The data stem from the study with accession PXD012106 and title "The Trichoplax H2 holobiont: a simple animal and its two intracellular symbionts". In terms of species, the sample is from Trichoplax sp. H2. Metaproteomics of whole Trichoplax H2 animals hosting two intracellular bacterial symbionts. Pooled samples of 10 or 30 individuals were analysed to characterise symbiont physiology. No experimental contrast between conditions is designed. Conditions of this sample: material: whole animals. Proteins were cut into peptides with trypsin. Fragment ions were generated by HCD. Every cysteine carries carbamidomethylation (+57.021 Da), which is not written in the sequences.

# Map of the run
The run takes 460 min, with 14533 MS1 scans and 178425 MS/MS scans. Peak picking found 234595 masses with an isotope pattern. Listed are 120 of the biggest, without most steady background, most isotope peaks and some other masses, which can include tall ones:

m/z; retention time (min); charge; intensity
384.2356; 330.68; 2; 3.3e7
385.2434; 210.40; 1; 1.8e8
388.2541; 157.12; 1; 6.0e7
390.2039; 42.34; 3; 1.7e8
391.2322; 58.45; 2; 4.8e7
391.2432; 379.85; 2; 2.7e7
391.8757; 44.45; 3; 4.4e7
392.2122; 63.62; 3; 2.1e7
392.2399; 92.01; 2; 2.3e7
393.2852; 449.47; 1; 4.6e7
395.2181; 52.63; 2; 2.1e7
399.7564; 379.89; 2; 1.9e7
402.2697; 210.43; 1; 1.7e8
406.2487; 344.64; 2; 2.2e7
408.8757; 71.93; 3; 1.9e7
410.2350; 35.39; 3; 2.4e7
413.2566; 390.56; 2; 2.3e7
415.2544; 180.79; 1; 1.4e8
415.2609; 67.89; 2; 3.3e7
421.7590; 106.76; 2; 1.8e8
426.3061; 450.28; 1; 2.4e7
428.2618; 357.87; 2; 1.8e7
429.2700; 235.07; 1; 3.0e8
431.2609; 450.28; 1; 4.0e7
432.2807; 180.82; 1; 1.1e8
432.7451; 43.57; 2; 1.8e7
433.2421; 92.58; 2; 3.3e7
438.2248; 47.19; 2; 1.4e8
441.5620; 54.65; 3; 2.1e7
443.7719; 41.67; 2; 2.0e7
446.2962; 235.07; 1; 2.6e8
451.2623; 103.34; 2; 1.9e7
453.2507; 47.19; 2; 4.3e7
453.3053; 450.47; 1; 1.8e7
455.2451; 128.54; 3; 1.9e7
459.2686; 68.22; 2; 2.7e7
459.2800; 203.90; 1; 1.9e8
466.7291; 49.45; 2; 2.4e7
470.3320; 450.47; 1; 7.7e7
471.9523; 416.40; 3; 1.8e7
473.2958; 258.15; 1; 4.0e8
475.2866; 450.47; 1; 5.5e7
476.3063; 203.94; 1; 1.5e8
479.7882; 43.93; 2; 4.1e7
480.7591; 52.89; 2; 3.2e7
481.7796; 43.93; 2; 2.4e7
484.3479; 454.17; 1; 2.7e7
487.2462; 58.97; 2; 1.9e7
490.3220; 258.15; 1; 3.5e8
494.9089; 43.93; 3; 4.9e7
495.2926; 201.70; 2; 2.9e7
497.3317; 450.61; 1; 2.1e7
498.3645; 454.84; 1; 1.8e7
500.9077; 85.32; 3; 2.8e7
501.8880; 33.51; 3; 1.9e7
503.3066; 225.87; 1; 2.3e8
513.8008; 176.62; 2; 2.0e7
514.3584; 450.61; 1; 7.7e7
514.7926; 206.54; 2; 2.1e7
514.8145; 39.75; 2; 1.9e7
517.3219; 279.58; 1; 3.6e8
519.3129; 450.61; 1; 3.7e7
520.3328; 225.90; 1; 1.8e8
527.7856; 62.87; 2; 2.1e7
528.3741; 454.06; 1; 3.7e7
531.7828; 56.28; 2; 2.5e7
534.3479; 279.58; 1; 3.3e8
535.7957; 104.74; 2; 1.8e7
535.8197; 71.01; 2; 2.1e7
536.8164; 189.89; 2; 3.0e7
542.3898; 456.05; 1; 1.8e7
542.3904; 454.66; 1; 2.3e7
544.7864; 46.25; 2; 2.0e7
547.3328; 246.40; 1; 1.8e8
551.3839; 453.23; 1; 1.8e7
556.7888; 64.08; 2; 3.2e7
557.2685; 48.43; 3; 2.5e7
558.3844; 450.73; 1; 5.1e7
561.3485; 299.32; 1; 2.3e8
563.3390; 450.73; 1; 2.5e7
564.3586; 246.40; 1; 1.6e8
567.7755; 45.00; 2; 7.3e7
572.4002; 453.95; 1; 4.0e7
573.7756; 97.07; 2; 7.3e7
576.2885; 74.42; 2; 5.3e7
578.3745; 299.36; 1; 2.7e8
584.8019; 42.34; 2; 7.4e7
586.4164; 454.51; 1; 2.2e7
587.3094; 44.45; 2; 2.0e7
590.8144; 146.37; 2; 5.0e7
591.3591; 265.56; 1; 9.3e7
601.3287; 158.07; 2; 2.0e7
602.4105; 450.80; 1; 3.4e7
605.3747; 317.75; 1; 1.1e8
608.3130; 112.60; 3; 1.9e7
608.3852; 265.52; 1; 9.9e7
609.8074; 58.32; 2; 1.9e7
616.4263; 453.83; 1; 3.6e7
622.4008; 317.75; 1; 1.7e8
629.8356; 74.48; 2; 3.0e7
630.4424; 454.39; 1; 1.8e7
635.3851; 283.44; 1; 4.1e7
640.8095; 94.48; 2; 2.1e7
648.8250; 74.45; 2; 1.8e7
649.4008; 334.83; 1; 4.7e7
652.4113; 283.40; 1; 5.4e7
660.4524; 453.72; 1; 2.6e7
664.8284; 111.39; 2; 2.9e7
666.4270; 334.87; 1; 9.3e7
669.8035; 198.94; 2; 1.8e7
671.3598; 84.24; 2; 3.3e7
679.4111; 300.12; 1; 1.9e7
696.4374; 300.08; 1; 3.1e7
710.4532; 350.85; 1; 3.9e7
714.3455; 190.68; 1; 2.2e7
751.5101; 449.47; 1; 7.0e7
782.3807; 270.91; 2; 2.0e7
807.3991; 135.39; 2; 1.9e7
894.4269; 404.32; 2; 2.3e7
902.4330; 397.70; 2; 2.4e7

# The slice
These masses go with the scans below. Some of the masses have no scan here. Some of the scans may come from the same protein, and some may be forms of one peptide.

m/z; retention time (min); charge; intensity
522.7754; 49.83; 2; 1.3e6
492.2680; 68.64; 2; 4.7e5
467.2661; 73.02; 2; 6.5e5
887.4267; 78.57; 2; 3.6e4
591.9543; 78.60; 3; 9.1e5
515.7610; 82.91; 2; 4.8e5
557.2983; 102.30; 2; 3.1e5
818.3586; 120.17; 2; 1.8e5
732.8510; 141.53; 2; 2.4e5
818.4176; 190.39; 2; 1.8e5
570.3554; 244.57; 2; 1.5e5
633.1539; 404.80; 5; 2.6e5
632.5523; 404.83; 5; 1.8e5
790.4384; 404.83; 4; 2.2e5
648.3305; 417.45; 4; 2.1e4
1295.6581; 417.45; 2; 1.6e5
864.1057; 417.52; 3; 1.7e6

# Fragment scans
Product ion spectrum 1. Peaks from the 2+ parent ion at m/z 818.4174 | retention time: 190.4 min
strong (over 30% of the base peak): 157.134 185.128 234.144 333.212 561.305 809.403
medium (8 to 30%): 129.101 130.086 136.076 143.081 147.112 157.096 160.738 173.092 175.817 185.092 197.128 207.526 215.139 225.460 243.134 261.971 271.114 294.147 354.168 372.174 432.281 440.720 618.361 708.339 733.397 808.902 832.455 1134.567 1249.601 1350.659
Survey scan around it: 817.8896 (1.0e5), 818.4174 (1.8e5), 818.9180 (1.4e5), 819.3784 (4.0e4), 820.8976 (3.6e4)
Peak labels:
  129.101 y1-18
  130.086 y1-17
  147.112 y1
  157.134 a2
  173.092 AT internal
  185.128 b2
  234.144 y2
  333.212 y3
  432.281 y4
  618.361 y5
  809.403 parent-18^2
  832.455 y7
  1134.567 y10
  1249.601 y11
  1350.659 y12
Best match: IATTDNSTVDWVVSK
How sure: 99%
Runners-up: -
Protein: Epidermal growth factor receptor substrate 15-like 1 (TRIADDRAFT_58856, B3S3V2, Trichoplax adhaerens)

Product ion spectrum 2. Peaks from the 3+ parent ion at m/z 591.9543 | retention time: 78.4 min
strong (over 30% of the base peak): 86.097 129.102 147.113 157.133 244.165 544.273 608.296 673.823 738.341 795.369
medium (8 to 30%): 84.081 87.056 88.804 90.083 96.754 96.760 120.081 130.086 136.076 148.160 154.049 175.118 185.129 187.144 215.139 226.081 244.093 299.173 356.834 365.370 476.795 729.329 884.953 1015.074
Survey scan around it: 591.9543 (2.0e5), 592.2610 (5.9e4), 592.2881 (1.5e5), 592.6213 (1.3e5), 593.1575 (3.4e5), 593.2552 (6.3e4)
Peak labels:
  86.097 imm. L/I
  87.056 imm. N
  157.133 a2
  175.118 y1
  185.129 b2
  226.081 NE-18 internal
  244.093 NE internal
  299.173 b3
  544.273 y11^2
  608.296 y12^2
  673.823 y13^2
  729.329 y14-18^2
  738.341 y14^2
  795.369 y15^2
Best match: ALNEMQGASGCGGRPIR
How sure: 90%
Runners-up: -
Protein: tRNA selenocysteine-associated protein 1 (TRIADDRAFT_57967, B3S287, Trichoplax adhaerens)

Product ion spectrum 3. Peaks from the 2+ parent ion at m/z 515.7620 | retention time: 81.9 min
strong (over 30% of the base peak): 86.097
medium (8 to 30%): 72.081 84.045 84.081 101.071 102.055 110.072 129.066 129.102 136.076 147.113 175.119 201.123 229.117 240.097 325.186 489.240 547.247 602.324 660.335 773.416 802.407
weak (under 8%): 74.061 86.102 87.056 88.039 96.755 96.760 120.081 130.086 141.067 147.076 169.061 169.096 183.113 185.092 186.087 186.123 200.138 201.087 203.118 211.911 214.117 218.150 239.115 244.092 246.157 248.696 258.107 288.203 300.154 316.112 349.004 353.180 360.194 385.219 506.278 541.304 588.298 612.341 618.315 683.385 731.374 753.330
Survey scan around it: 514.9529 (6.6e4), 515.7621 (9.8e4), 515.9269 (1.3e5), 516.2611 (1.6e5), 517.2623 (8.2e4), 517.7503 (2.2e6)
Peak labels:
  84.045 imm. E-18
  86.097 imm. L/I
  87.056 imm. N
  88.039 imm. D
  102.055 imm. E
  175.119 y1
  201.123 a2
  229.117 b2
  246.157 y2
  300.154 b3
  316.112 DAE internal
  360.194 y3
  489.240 y4
  602.324 y5
  731.374 y6
  802.407 y7
Best match: LDAEIENAR
How sure: 99%
Runners-up: -
Protein: Epidermal growth factor receptor substrate 15-like 1 (TRIADDRAFT_58856, B3S3V2, Trichoplax adhaerens)

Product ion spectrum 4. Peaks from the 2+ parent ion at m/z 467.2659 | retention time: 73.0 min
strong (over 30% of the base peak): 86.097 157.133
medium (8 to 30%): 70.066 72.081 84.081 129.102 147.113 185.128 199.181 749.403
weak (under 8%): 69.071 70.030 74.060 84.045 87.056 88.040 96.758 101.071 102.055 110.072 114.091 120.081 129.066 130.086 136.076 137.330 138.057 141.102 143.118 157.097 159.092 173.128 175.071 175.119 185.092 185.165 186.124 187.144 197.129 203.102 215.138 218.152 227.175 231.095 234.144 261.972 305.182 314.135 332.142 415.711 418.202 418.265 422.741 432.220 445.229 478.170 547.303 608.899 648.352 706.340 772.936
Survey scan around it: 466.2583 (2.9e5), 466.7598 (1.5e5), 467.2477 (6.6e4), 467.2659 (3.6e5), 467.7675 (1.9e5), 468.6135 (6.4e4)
Peak labels:
  74.060 imm. T
  84.045 imm. E-18
  84.081 imm. K-17
  86.097 imm. L/I
  102.055 imm. E
  129.102 y1-18
  130.086 y1-17
  147.113 y1
  157.133 a2
  185.092 TT-18 internal
  185.128 b2
  187.144 IT-28 internal
  197.129 IT-18 internal
  203.102 TT internal
  215.138 IT internal
  231.095 TE internal
  234.144 y2
  305.182 y3
  314.135 TTE-18 internal
  332.142 TTE internal
  418.265 y4
  422.741 y8-18^2
  445.229 ITTE internal
  547.303 y5
  648.352 y6
  749.403 y7
Best match: AITTEIASK
How sure: 99%
Runners-up: -
Protein: Signal recognition particle subunit SRP68 (TRIADDRAFT_52953, B3RMW7, Trichoplax adhaerens)

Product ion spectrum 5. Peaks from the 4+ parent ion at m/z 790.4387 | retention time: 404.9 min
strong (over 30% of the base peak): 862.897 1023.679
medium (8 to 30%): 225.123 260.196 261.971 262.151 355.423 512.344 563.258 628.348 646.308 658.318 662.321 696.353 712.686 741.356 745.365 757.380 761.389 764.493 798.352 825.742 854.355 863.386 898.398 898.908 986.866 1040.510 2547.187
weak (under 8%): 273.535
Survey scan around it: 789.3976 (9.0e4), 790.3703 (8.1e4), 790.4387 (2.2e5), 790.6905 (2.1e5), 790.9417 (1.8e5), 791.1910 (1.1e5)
Peak labels:
  260.196 y2
  512.344 y9^2
  712.686 b20^3
  741.356 b14^2
  825.742 b23^3
  862.897 b16^2
  898.398 b17^2
  986.866 y27^3
  1023.679 y9
Best match: TVGGKEETHQDDLANEAIKVPLEVLLVIK
How sure: 90%
Runners-up: -
Protein: Signal recognition particle subunit SRP68 (TRIADDRAFT_52953, B3RMW7, Trichoplax adhaerens)

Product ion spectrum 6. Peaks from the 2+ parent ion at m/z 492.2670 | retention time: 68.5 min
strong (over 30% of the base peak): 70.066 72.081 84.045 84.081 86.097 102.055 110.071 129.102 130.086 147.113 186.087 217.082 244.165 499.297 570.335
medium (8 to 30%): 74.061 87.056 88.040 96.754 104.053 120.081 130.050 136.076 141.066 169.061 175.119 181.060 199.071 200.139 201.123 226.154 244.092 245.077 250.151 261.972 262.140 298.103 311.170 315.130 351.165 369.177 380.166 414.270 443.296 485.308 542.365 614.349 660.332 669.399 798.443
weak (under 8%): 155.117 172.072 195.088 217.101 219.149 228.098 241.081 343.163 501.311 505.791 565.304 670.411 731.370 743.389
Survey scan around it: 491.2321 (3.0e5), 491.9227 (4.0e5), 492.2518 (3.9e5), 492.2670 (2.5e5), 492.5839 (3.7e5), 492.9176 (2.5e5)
Peak labels:
  70.066 imm. P
  72.081 imm. V
  84.045 imm. E-18
  86.097 imm. L/I
  87.056 imm. N
  102.055 imm. E
  169.061 b2-17
  175.119 y1
  186.087 b2
  250.151 y4^2
  298.103 b3-17
  315.130 b3
  343.163 NEV internal
  499.297 y4
  570.335 y5
  669.399 y6
  798.443 y7
Best match: ANEVAPNIR
How sure: 99%
Runners-up: -
Protein: Signal recognition particle subunit SRP68 (TRIADDRAFT_52953, B3RMW7, Trichoplax adhaerens)

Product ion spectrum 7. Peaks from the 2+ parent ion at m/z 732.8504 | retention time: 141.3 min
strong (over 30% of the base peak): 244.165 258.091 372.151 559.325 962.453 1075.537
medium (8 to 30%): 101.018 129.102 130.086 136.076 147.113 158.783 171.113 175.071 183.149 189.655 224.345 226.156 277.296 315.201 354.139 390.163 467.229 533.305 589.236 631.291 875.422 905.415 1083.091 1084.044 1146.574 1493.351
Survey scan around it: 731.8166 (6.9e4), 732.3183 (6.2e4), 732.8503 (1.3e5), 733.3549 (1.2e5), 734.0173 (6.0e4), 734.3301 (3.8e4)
Peak labels:
  129.102 y1-18
  130.086 y1-17
  147.113 y1
  175.071 b2
  226.156 y2-18
  244.165 y2
  315.201 y3
  372.151 b5-18
  390.163 b5
  559.325 y5
  875.422 y8
  962.453 y9
  1075.537 y10
  1146.574 y11
Best match: SSGSALSSNDPFAPK
How sure: 99%
Runners-up: -
Protein: Epidermal growth factor receptor substrate 15-like 1 (TRIADDRAFT_58856, B3S3V2, Trichoplax adhaerens)

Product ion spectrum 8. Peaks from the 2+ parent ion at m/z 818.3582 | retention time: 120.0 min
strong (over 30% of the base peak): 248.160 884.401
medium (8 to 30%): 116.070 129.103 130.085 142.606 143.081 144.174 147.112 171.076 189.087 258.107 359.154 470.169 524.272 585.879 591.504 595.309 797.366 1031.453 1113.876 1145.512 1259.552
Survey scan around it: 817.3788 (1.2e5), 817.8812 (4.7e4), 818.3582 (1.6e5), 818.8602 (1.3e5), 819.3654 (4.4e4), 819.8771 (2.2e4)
Peak labels:
  129.103 y1-18
  130.085 y1-17
  147.112 y1
  171.076 b2-18
  189.087 b2
  248.160 y2
  258.107 b3-18
  359.154 b4-18
  524.272 y4
  595.309 y5
  797.366 y7
  884.401 y8
  1145.512 y10
  1259.552 y11
Best match: STSTNNFSSDAFETK
How sure: 99%
Runners-up: -
Protein: Epidermal growth factor receptor substrate 15-like 1 (TRIADDRAFT_58856, B3S3V2, Trichoplax adhaerens)

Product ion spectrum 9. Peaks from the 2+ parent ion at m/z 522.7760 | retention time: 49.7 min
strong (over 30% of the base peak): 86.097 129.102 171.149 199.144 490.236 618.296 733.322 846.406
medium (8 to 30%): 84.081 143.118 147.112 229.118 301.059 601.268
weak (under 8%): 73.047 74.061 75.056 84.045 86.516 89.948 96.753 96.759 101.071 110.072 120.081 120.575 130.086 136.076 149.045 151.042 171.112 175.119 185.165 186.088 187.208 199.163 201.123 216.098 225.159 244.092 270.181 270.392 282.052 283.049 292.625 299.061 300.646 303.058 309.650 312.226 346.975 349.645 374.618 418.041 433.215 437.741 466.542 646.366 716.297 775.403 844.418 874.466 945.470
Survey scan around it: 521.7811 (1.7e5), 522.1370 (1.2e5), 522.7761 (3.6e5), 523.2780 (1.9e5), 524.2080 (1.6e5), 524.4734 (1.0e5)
Peak labels:
  84.045 imm. Q-17
  86.097 imm. L/I
  101.071 imm. Q
  171.149 a2
  175.119 y1
  186.088 QG internal
  199.144 b2
  201.123 ID-28 internal
  216.098 DQ-28 internal
  229.118 ID internal
  244.092 DQ internal
  300.646 y6-18^2
  309.650 y6^2
  312.226 b3
  433.215 y4
  490.236 y5
  601.268 y6-17
  618.296 y6
  716.297 y7-17
  733.322 y7
  846.406 y8
  945.470 y9
Best match: VVIDQGGNSR
How sure: 99%
Runners-up: -
Protein: tRNA selenocysteine-associated protein 1 (TRIADDRAFT_57967, B3S287, Trichoplax adhaerens)

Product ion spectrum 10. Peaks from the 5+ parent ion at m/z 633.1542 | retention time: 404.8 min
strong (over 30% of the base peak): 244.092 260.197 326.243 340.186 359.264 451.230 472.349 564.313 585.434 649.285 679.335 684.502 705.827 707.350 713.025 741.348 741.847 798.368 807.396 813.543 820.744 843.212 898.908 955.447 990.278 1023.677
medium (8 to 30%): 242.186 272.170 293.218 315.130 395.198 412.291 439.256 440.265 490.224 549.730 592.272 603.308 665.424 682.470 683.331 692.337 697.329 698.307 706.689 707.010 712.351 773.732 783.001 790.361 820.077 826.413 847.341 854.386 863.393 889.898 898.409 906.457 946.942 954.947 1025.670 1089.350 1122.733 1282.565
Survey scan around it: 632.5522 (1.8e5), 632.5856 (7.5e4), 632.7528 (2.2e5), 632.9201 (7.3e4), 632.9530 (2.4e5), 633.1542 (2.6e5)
Peak labels:
  242.186 y2-18
  244.092 QD internal
  260.197 y2
  293.218 y5^2
  315.130 ANE internal
  326.243 VLL internal
  340.186 PLE internal
  359.264 y3
  412.291 AIKV internal
  439.256 VPLE internal
  472.349 y4
  585.434 y5
  649.285 b12^2
  665.424 PLEVLL internal
  682.470 y12^2
  683.331 b7-18
  684.502 y6
  705.827 b13^2
  741.348 b14^2
  741.847 b14^2+i
  798.368 b15^2
  813.543 y7
  889.898 b17-17^2
  898.409 b17^2
  898.908 b17^2+i
  954.947 b18^2
  955.447 b18^2+i
  1023.677 y9
Best match: TVGGKEETHQDDLANEAIKVPLEVLLVIK selected as M+3
How sure: 99%
Runners-up: -
Protein: Signal recognition particle subunit SRP68 (TRIADDRAFT_52953, B3RMW7, Trichoplax adhaerens)

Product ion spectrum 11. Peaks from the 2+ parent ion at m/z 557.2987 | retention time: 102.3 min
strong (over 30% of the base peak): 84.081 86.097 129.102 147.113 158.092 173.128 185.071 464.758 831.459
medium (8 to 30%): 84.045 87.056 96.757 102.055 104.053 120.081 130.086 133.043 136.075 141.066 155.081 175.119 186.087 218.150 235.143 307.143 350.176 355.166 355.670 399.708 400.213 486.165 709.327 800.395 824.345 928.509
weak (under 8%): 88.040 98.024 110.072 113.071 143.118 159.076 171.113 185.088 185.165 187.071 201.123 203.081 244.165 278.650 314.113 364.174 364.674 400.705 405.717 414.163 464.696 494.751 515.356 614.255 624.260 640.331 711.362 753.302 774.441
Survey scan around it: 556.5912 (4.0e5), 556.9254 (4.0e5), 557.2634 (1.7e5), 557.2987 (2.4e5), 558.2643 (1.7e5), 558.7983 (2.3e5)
Peak labels:
  84.081 imm. K-17
  86.097 imm. L/I
  87.056 a1
  88.040 imm. D
  129.102 y1-18
  130.086 y1-17
  147.113 y1
  158.092 a2
  186.087 b2
  201.123 y2-17
  218.150 y2
  414.163 PGGSD internal
  464.758 y10^2
  515.356 y5
  774.441 y8
  831.459 y9
  928.509 y10
Best match: NAPGGSDLLAAK
How sure: 99%
Runners-up: -
Protein: Signal recognition particle subunit SRP68 (TRIADDRAFT_52953, B3RMW7, Trichoplax adhaerens)

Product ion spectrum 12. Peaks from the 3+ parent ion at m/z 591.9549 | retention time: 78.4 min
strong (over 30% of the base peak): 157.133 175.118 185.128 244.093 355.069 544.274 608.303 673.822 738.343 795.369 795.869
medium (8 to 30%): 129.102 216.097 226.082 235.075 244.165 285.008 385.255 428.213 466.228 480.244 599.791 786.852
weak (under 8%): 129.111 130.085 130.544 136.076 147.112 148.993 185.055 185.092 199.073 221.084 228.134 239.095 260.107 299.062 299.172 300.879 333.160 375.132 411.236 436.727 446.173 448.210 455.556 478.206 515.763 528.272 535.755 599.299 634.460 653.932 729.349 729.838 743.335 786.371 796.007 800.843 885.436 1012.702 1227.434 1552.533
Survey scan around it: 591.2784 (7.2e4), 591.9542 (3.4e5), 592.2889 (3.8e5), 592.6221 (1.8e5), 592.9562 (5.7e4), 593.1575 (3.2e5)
The same precursor as scan 2 and at about the same time. Shared peaks include that scan's b2, b3, y1, y11^2, y12^2, y13^2, y14^2 and y15^2.
Peak labels:
  157.133 a2
  175.118 y1
  185.128 b2
  216.097 GAS internal
  226.082 NE-18 internal
  228.134 LN internal
  244.093 NE internal
  260.107 MQ internal
  299.172 b3
  375.132 NEM internal
  385.255 y3
  428.213 b4
  436.727 y8^2
  480.244 y9^2
  515.763 y10^2
  535.755 y11-17^2
  544.274 y11^2
  599.299 y12-18^2
  599.791 y12-17^2
  608.303 y12^2
  673.822 y13^2
  729.838 y14-17^2
  738.343 y14^2
  786.852 y15-17^2
  795.369 y15^2
  795.869 y15^2+i
Best match: ALNEMQGASGCGGRPIR
How sure: 99%
Runners-up: -
Protein: tRNA selenocysteine-associated protein 1 (TRIADDRAFT_57967, B3S287, Trichoplax adhaerens)

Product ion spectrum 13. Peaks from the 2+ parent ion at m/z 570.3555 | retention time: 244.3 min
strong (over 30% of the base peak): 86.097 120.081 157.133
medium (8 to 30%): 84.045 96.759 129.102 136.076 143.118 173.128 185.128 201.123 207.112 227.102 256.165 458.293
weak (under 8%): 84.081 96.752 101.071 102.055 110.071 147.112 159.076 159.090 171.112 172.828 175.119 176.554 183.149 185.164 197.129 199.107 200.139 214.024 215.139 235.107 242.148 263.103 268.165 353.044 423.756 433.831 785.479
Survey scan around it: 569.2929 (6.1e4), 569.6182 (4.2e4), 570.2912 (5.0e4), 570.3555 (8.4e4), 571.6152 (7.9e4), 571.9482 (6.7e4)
Peak labels:
  84.081 imm. K-17
  86.097 imm. L/I
  129.102 y1-18
  143.118 AV-28 internal
  147.112 y1
  157.133 a2
  171.112 AV internal
  185.128 b2
  197.129 VP internal
  199.107 PT internal
  215.139 TL internal
  242.148 AAV internal
  256.165 b3
  458.293 y4
  785.479 y7
Best match: IAAVDLVPTLK
How sure: 98%
Runners-up: -
Protein: Epidermal growth factor receptor substrate 15-like 1 (TRIADDRAFT_58856, B3S3V2, Trichoplax adhaerens)

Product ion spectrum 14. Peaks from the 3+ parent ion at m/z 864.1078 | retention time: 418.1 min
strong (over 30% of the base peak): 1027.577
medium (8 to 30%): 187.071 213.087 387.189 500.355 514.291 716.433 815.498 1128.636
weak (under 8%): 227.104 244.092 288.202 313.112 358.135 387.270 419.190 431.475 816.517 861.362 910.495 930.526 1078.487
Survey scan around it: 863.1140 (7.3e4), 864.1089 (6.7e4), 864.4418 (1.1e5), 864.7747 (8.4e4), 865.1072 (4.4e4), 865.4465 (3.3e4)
Peak labels:
  187.071 b2
  213.087 PD internal
  227.104 PE internal
  244.092 b3
  288.202 y2
  358.135 b4
  387.189 GDLT internal
  387.270 y3
  419.190 FVGD internal
  500.355 y4
  514.291 y9^2
  716.433 y6
  815.498 y7
  930.526 y8
  1027.577 y9
  1078.487 b10
Best match: DAGNPEFSIFVGDLTPDVTDLVLR
How sure: 99%
Runners-up: -
Protein: tRNA selenocysteine-associated protein 1 (TRIADDRAFT_57967, B3S287, Trichoplax adhaerens)

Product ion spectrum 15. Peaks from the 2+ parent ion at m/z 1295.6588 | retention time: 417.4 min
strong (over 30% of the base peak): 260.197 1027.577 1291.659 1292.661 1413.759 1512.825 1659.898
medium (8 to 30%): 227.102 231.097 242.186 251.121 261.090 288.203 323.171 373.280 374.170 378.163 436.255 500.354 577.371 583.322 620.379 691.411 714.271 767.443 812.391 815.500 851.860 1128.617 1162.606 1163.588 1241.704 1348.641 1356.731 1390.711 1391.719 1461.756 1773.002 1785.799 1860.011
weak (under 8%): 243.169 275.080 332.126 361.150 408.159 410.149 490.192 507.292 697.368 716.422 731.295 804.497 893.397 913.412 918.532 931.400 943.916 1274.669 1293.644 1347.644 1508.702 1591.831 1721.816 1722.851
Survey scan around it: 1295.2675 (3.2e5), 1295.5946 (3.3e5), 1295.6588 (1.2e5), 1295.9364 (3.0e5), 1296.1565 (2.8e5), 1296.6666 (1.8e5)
The same neutral mass as scan 14, in a different charge state. Recurring here: scan 14's y2, y4, y6, y7 and y9.
Peak labels:
  288.203 y2
  374.170 PEF internal
  500.354 y4
  714.271 b7-17
  716.422 y6
  731.295 b7
  815.500 y7
  913.412 b9-18
  931.400 b9
  1027.577 y9
  1128.617 y10
  1241.704 y11
  1356.731 y12
  1413.759 y13
  1512.825 y14
  1659.898 y15
  1773.002 y16
  1860.011 y17
Best match: DAGNPEFSIFVGDLTPDVTDLVLR
How sure: 99%
Runners-up: -
Protein: tRNA selenocysteine-associated protein 1 (TRIADDRAFT_57967, B3S287, Trichoplax adhaerens)

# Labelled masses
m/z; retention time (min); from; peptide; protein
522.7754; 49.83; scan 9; VVIDQGGNSR; tRNA selenocysteine-associated protein 1 (B3S287)
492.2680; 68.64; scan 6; ANEVAPNIR; Signal recognition particle subunit SRP68 (B3RMW7)
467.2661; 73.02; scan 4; AITTEIASK; Signal recognition particle subunit SRP68 (B3RMW7)
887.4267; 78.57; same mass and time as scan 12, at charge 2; ALNEMQGASGCGGRPIR; tRNA selenocysteine-associated protein 1 (B3S287)
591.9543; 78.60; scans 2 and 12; ALNEMQGASGCGGRPIR; tRNA selenocysteine-associated protein 1 (B3S287)
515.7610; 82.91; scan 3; LDAEIENAR; Epidermal growth factor receptor substrate 15-like 1 (B3S3V2)
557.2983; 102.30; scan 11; NAPGGSDLLAAK; Signal recognition particle subunit SRP68 (B3RMW7)
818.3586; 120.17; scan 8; STSTNNFSSDAFETK; Epidermal growth factor receptor substrate 15-like 1 (B3S3V2)
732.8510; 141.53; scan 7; SSGSALSSNDPFAPK; Epidermal growth factor receptor substrate 15-like 1 (B3S3V2)
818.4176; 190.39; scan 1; IATTDNSTVDWVVSK; Epidermal growth factor receptor substrate 15-like 1 (B3S3V2)
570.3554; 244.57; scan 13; IAAVDLVPTLK; Epidermal growth factor receptor substrate 15-like 1 (B3S3V2)
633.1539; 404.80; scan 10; TVGGKEETHQDDLANEAIKVPLEVLLVIK selected as M+3; Signal recognition particle subunit SRP68 (B3RMW7)
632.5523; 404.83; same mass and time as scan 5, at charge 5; TVGGKEETHQDDLANEAIKVPLEVLLVIK; Signal recognition particle subunit SRP68 (B3RMW7)
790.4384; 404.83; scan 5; TVGGKEETHQDDLANEAIKVPLEVLLVIK; Signal recognition particle subunit SRP68 (B3RMW7)
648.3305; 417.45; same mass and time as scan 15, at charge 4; DAGNPEFSIFVGDLTPDVTDLVLR; tRNA selenocysteine-associated protein 1 (B3S287)
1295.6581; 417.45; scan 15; DAGNPEFSIFVGDLTPDVTDLVLR; tRNA selenocysteine-associated protein 1 (B3S287)
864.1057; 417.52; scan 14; DAGNPEFSIFVGDLTPDVTDLVLR; tRNA selenocysteine-associated protein 1 (B3S287)

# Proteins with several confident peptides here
- Scans 1, 3, 7, 8 and 13: 5 peptides of Epidermal growth factor receptor substrate 15-like 1 (TRIADDRAFT_58856, B3S3V2, Trichoplax adhaerens). These scans cover residues 21-31, 198-212, 451-459, 535-549 and 799-813 of its 894 residues.
- Scans 2, 9, 12, 14 and 15: 3 peptides of tRNA selenocysteine-associated protein 1 (TRIADDRAFT_57967, B3S287, Trichoplax adhaerens). These scans cover residues 126-149, 164-173 and 189-205 of its 344 residues.
- Scans 4, 5, 6, 10 and 11: 4 peptides of Signal recognition particle subunit SRP68 (TRIADDRAFT_52953, B3RMW7, Trichoplax adhaerens). These scans cover residues 2-30, 50-58, 176-184 and 205-216 of its 634 residues.